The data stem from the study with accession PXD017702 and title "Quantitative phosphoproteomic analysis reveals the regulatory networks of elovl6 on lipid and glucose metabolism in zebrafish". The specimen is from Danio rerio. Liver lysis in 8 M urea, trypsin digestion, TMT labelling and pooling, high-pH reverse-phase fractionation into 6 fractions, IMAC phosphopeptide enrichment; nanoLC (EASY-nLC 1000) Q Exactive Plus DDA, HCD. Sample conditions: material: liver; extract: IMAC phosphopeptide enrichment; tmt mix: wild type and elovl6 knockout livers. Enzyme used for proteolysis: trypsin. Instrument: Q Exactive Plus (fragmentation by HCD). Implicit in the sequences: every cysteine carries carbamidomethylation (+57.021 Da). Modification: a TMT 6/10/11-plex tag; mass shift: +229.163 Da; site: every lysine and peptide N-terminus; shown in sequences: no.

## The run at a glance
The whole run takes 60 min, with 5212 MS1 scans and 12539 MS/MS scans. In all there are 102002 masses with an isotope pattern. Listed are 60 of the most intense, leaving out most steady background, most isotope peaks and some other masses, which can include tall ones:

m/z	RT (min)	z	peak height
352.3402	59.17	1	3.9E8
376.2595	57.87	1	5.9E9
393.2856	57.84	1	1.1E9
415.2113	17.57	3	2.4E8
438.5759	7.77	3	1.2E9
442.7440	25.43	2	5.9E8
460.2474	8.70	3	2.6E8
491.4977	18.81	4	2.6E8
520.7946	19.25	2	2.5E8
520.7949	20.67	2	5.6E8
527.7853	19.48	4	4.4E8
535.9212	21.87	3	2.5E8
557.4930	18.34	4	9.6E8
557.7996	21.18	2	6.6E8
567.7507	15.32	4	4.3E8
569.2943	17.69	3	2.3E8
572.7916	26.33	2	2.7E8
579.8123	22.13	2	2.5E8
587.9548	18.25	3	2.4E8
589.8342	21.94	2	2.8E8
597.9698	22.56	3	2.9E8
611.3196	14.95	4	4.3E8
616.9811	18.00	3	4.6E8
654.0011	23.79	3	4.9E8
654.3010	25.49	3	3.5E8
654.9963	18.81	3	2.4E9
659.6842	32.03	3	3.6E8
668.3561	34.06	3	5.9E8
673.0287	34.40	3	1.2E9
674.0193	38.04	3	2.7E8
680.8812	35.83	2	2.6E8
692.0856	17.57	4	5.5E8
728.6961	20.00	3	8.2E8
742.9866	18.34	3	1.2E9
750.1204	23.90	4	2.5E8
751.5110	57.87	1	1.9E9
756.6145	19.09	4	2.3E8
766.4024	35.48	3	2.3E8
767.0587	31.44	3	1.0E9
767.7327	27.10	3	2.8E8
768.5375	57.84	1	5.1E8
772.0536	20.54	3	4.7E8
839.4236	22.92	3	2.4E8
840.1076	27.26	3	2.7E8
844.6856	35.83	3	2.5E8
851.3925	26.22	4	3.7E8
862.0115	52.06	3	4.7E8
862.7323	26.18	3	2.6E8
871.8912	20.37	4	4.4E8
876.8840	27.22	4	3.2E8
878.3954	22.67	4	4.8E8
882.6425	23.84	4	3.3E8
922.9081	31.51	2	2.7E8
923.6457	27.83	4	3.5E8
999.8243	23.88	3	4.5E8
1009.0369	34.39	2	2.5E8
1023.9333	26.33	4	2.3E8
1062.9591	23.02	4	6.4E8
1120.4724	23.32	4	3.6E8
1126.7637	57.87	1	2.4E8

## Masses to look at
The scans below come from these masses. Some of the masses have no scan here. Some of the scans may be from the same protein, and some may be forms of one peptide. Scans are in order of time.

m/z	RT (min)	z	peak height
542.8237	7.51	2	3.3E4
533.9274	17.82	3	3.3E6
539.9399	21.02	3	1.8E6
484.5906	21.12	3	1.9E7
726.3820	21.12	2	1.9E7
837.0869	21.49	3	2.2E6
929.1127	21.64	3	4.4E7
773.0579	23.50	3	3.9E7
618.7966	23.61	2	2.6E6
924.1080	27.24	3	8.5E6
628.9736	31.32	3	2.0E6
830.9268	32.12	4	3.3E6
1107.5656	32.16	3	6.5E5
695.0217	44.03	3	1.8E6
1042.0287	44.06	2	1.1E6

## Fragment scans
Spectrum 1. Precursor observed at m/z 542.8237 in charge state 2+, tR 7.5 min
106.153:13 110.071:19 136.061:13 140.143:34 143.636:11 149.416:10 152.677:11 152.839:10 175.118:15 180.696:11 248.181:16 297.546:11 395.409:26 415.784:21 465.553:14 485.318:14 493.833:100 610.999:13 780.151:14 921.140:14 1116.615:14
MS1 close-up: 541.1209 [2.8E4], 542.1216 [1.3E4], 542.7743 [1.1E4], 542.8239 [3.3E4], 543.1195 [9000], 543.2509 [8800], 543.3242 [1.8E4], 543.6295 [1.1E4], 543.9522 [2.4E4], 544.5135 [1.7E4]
Ions assigned: nothing assigned
Best candidate: unassigned

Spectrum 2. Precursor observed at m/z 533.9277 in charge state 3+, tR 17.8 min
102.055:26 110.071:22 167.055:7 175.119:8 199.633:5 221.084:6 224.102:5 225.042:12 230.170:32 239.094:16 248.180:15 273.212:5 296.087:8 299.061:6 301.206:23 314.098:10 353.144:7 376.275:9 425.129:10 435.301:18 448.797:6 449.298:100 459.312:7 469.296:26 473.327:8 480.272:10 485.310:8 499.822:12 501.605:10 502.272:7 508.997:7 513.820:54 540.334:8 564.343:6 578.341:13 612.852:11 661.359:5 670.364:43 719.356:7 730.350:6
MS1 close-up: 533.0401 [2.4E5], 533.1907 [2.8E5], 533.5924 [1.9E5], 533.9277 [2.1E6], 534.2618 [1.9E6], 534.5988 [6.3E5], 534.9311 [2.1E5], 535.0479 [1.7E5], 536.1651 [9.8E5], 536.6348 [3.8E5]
Ions assigned: nothing assigned
Best candidate: no reliable match

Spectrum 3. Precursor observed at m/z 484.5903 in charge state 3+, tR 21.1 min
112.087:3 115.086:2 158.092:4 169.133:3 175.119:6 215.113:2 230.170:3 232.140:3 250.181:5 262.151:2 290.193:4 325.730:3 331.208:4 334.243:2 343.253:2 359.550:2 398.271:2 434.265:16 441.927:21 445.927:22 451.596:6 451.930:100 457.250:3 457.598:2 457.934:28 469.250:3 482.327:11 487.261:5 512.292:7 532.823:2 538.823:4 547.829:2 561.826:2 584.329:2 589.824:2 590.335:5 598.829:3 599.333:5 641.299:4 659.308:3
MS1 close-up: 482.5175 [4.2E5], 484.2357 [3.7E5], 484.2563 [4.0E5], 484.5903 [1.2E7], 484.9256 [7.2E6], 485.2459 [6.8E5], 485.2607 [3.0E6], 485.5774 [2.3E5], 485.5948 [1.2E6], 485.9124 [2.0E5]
Ions assigned: 175.119 y1, 232.140 y2, 331.208 y3, 343.253 b1, 250.181 b2²⁺, 434.265 b6²⁺, 158.092 y1-NH3, 215.113 y2-NH3, 487.261 y5-H3PO4, 659.308 y7-H3PO4, 482.327 b2-NH3, 290.193 b3-NH3²⁺, 512.292 b8-H3PO4²⁺, 561.826 b9-H3PO4²⁺, 590.335 b10-H3PO4²⁺, 451.930 parent-H3PO4³⁺, 112.087 immonium R-NH3, 230.170 tag ion
Best candidate: LRPVGDSS[Phospho]VGR
Confidence: 60%
Competing matches: LRPVGDS[Phospho]SVGR - 40%
Source protein: WAS/WASL-interacting protein family, member 2a (wipf2a, F1R8X0)

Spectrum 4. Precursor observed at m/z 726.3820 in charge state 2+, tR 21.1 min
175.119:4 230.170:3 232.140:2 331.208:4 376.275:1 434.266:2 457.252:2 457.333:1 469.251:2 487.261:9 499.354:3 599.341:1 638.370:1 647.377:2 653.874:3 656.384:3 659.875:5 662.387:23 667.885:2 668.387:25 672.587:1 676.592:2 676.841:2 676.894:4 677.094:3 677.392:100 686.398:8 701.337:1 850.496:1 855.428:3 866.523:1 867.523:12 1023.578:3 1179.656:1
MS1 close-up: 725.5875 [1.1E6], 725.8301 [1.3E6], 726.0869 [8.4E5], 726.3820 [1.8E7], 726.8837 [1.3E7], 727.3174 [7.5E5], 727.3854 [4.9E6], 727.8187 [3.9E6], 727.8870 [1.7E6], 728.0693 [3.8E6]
Ions assigned: 175.119 y1, 232.140 y2, 331.208 y3, 499.354 b2, 867.523 b6, 434.266 b6²⁺, 487.261 y5-H3PO4, 855.428 y9-H3PO4, 850.496 b6-NH3, 1023.578 b8-H3PO4, 1179.656 b10-H3PO4, 677.392 parent-H3PO4²⁺, 230.170 tag ion
Best candidate: LRPVGDSS[Phospho]VGR
Confidence: 65%
Competing matches: LRPVGDS[Phospho]SVGR - 30%
Source protein: WAS/WASL-interacting protein family, member 2a (wipf2a, F1R8X0)

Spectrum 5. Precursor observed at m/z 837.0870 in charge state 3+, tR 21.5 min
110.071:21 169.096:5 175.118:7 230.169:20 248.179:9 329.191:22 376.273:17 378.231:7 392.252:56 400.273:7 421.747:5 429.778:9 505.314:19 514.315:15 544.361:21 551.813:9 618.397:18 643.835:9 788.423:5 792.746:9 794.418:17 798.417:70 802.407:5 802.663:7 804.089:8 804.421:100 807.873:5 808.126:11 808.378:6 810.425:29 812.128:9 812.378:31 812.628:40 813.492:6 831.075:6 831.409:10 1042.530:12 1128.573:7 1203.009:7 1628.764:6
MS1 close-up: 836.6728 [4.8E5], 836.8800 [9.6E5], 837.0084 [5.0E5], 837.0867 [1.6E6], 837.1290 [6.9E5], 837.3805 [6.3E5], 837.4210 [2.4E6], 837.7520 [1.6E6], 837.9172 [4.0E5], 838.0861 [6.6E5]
Ions assigned: 175.118 y1, 329.191 y3, 392.252 y5²⁺, 400.273 b2, 514.315 b3, 1042.530 b8, 1628.764 b14-H3PO4, 804.421 parent-H3PO4³⁺, 831.075 parent-H2O³⁺, 831.409 parent-NH3³⁺, 230.169 tag ion
Best candidate: GINPTNTDSNTQSS[Phospho]PKPGR
Confidence: 60%
Competing matches: GINPTNTDSNTQS[Phospho]SPKPGR - 10%; anything else - 30%
Source protein: Drebrin-like b (dbnlb, F1QIB3), if the peptide is right

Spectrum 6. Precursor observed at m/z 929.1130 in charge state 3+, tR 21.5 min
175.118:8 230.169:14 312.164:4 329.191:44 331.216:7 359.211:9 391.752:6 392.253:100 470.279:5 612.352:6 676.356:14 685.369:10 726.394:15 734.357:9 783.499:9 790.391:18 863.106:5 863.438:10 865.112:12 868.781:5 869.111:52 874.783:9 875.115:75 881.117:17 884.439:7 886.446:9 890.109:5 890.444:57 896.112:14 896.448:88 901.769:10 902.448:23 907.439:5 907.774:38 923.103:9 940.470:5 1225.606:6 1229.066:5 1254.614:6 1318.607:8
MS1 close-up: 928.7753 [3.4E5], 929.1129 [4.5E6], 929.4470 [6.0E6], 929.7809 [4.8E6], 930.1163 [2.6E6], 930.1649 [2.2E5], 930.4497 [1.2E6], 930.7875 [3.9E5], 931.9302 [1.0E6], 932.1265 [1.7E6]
Ions assigned: 175.118 y1, 329.191 y3, 783.499 y5, 392.253 y5²⁺, 734.357 y11²⁺, 359.211 b1, 676.356 b4, 790.391 b5, 1318.607 b10, 1229.066 b18²⁺, 312.164 y3-NH3, 470.279 y7-H3PO4²⁺, 685.369 y11-H3PO4²⁺, 612.352 b4-CH4SO, 726.394 b5-CH4SO, 1254.614 b10-CH4SO, 331.216 a1, 896.448 parent-H3PO4³⁺, 907.774 parent-CH4SO³⁺, 923.103 parent-H2O³⁺, 230.169 tag ion
Best candidate: EM[Oxidation]GINPTNTDSNTQSS[Phospho]PKPGR
Confidence: 75%
Competing matches: EM[Oxidation]GINPTNTDSNTQS[Phospho]SPKPGR - 10%; anything else - 15%
Source protein: Drebrin-like b (dbnlb, F1QIB3)

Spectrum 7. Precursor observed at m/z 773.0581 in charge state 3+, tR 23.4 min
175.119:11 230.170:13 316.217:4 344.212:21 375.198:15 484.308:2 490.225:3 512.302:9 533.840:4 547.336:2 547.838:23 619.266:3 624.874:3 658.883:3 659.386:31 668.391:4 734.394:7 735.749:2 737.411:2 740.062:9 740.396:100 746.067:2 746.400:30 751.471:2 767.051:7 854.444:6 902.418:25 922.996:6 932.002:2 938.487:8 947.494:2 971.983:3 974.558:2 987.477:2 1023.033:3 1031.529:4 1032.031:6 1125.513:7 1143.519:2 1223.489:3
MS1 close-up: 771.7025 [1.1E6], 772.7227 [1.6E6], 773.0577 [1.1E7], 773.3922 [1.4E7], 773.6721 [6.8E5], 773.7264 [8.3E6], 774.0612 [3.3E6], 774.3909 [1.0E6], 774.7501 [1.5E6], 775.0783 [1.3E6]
Ions assigned: 175.119 y1, 375.198 y3, 490.225 y4, 619.266 y5, 902.418 y8, 1223.489 y11, 987.477 y16²⁺, 344.212 b1, 512.302 b3, 737.411 b5, 547.838 b6²⁺, 624.874 b8²⁺, 971.983 b14²⁺, 1125.513 y11-H3PO4, 854.444 y14-H3PO4²⁺, 938.487 y16-H3PO4²⁺, 659.386 b9-H3PO4²⁺, 922.996 b14-H3PO4²⁺, 1023.033 b16-H3PO4²⁺, 316.217 a1, 484.308 a3, 740.396 parent-H3PO4³⁺, 767.051 parent-H2O³⁺, 230.170 tag ion
Best candidate: NPAPQKPGS[Phospho]PSVEDAER
Confidence: 99%
Source protein: DmX-like protein 1 isoform X1 (dmxl1, A0AC58G8K9)

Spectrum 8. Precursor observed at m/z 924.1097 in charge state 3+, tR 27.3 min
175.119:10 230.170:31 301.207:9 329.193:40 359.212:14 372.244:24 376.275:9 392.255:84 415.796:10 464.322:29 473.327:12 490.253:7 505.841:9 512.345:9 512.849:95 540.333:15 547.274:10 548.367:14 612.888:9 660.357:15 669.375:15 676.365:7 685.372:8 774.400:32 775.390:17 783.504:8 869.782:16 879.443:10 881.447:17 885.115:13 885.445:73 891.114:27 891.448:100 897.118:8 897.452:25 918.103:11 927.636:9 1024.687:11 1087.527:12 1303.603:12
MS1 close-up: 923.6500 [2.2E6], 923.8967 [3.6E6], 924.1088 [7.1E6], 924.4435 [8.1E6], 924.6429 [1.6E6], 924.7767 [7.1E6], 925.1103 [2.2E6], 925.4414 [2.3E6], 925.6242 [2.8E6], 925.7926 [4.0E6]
Ions assigned: 175.119 y1, 329.193 y3, 783.504 y5, 392.255 y5²⁺, 359.212 b1, 490.253 b2, 547.274 b3, 660.357 b4, 774.400 b5, 1087.527 b8, 1303.603 b10, 685.372 y11-H3PO4²⁺, 891.448 parent-H3PO4³⁺, 918.103 parent-H2O³⁺, 230.170 tag ion
Best candidate: EMGINPTN[Deamidated]TDSNT[Phospho]QSSPKPGR
Confidence: 45%
Competing matches: EMGINPTNTDSNTQSS[Phospho]PKPGR isolated at M+1 - 25%; EMGIN[Deamidated]PTNTDSNT[Phospho]QSSPKPGR - 10%; anything else - 20%
Source protein: Drebrin-like b (dbnlb, F1QIB3), if the peptide is right

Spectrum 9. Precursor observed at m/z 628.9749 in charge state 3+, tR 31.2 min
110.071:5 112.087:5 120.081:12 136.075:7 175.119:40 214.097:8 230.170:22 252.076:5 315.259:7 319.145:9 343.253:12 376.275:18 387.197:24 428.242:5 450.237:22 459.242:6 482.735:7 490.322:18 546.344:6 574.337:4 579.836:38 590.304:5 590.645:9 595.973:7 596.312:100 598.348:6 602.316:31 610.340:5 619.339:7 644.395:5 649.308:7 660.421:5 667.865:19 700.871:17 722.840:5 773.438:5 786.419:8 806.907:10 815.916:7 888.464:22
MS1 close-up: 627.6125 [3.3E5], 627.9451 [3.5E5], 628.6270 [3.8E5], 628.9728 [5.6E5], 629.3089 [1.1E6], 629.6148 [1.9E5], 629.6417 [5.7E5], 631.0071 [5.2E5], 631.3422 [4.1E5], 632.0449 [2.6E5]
Ions assigned: 175.119 y1, 387.197 y3, 343.253 b1, 490.322 b2, 644.395 b4, 773.438 b5, 888.464 b6, 450.237 y8-H3PO4²⁺, 649.308 y12-H3PO4²⁺, 722.840 y13-H3PO4²⁺, 700.871 b11-H3PO4²⁺, 806.907 b13-H3PO4²⁺, 315.259 a1, 596.312 parent-H3PO4³⁺, 112.087 immonium R-NH3, 120.081 immonium F, 230.170 tag ion
Best candidate: IFPGEDVSSRT[Phospho]PDR
Confidence: 65%
Competing matches: IFPGEDVS[Phospho]SRTPDR - 15%; IFPGEDVSS[Phospho]RTPDR - 15%
Source protein: SWI/SNF complex subunit SMARCC1 isoform X1 (smarcc1a, F1Q9K1)

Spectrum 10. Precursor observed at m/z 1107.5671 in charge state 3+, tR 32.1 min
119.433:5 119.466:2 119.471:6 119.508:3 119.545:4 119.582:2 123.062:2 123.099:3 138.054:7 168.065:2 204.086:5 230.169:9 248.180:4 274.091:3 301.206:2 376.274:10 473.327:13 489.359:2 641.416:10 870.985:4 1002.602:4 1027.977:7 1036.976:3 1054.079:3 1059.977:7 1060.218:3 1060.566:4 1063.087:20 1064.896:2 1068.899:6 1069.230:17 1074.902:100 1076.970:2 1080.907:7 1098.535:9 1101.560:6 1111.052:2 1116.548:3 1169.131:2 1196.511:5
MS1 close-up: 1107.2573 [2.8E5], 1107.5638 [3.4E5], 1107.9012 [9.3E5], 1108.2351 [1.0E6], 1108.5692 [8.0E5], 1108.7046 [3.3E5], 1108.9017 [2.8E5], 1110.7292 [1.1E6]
Ions assigned: 376.274 y1, 489.359 y2, 1002.602 y7, 870.985 y14²⁺, 1063.087 y18²⁺, 1169.131 y20²⁺, 1196.511 b8, 1054.079 y18-H2O²⁺, 1098.535 b8-H3PO4, 1111.052 b19-H3PO4²⁺, 1074.902 parent-H3PO4³⁺, 1101.560 parent-H2O³⁺, 230.169 tag ion
Best candidate: SNSRET[Phospho]PDSPLSPRPSATEPETSVIK
Confidence: 35%
Competing matches: SNS[Phospho]RETPDSPLSPRPSATEPETSVIK - 15%; S[Phospho]NSRETPDSPLSPRPSATEPETSVIK - 10%; anything else - 40%
Source protein: DmX-like protein 1 isoform X1 (dmxl1, A0AC58G8K9), if the peptide is right

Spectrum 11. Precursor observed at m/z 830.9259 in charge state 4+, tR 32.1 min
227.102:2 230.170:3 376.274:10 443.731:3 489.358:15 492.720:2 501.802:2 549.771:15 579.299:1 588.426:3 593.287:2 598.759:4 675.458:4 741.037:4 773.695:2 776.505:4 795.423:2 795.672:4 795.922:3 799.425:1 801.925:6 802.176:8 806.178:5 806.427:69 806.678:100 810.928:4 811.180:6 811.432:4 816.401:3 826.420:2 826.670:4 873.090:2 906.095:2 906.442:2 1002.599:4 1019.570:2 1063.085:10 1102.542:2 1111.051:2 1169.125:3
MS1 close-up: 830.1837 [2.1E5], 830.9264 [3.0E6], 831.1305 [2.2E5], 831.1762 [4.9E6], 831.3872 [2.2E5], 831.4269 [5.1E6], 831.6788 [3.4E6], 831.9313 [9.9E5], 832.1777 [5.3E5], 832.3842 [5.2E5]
Ions assigned: 376.274 y1, 489.358 y2, 588.426 y3, 675.458 y4, 776.505 y5, 1002.599 y7, 501.802 y7²⁺, 1019.570 y17²⁺, 1063.085 y18²⁺, 1169.125 y20²⁺, 492.720 b6²⁺, 598.759 b8²⁺, 773.695 b19³⁺, 443.731 b6-H3PO4²⁺, 549.771 b8-H3PO4²⁺, 593.287 b9-H3PO4²⁺, 1111.051 b19-H3PO4²⁺, 806.427 parent-H3PO4⁴⁺, 826.420 parent-H2O⁴⁺, 826.670 parent-NH3⁴⁺, 227.102 int EP, 230.170 tag ion, 806.678 parent-H3PO4⁴⁺ iso1
Best candidate: SNSRET[Phospho]PDSPLSPRPSATEPETSVIK
Confidence: 40%
Competing matches: S[Phospho]NSRETPDSPLSPRPSATEPETSVIK - 30%; SNS[Phospho]RETPDSPLSPRPSATEPETSVIK - 20%
Source protein: DmX-like protein 1 isoform X1 (dmxl1, A0AC58G8K9)

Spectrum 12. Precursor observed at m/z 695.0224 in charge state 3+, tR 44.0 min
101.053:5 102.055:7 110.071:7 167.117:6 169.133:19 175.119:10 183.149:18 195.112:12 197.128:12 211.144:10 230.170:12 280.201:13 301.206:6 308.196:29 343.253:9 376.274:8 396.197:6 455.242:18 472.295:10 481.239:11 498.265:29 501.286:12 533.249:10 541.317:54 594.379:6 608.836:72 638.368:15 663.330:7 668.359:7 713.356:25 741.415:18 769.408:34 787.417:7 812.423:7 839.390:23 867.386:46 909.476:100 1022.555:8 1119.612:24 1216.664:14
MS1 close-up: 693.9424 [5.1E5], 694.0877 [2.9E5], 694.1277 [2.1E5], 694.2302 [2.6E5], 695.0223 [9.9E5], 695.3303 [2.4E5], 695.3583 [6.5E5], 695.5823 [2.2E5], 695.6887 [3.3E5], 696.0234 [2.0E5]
Ions assigned: 175.119 y1, 498.265 y4, 713.356 y6, 812.423 y7, 909.476 y8, 455.242 y8²⁺, 1022.555 y9, 1119.612 y10, 1216.664 y11, 608.836 y11²⁺, 343.253 b1, 472.295 b2, 867.386 b5, 481.239 y4-NH3, 541.317 b3-H3PO4, 638.368 b4-H3PO4, 769.408 b5-H3PO4, 839.390 a5, 167.117 int PP-CO, 169.133 int PV-CO, 183.149 int PL-CO, 195.112 int PP, 197.128 int PV, 211.144 int PL, 308.196 int PPL, 102.055 immonium E, 230.170 tag ion
Best candidate: LES[Phospho]PMPPLPVSQPPER
Confidence: 99%
Source protein: Cyclin-K (ccnk, F1QMB9)

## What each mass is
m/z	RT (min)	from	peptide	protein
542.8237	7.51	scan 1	unlabelled	-
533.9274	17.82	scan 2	unlabelled	-
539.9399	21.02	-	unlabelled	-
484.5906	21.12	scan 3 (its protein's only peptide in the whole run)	LRPVGDSS[Phospho]VGR (site uncertain)	wipf2a (rests on one peptide)
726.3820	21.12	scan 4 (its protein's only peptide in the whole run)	LRPVGDSS[Phospho]VGR (site uncertain)	wipf2a (rests on one peptide)
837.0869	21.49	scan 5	GINPTNTDSNTQSS[Phospho]PKPGR (uncertain)	dbnlb, if the peptide is right
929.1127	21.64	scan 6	EM[Oxidation]GINPTNTDSNTQSS[Phospho]PKPGR (site uncertain)	dbnlb
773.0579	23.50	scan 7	NPAPQKPGS[Phospho]PSVEDAER	dmxl1
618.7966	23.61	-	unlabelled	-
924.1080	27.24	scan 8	EMGINPTN[Deamidated]TDSNT[Phospho]QSSPKPGR (only a guess)	dbnlb, if the peptide is right
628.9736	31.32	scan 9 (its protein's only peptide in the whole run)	IFPGEDVSSRT[Phospho]PDR (site uncertain)	smarcc1a (rests on one peptide)
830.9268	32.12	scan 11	SNSRET[Phospho]PDSPLSPRPSATEPETSVIK (site uncertain)	dmxl1
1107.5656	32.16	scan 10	SNSRET[Phospho]PDSPLSPRPSATEPETSVIK (only a guess)	dmxl1, if the peptide is right
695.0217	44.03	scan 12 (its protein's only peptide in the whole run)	LES[Phospho]PMPPLPVSQPPER	ccnk (rests on one peptide)
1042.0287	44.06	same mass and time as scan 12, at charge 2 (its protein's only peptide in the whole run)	LES[Phospho]PMPPLPVSQPPER	ccnk (rests on one peptide)

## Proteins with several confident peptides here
- Scans 7 and 11: 2 peptides of DmX-like protein 1 isoform X1 (dmxl1, A0AC58G8K9). These scans cover residues 2230-2246 and 2258-2283 of its 2902 residues. Scan 10 may belong here too.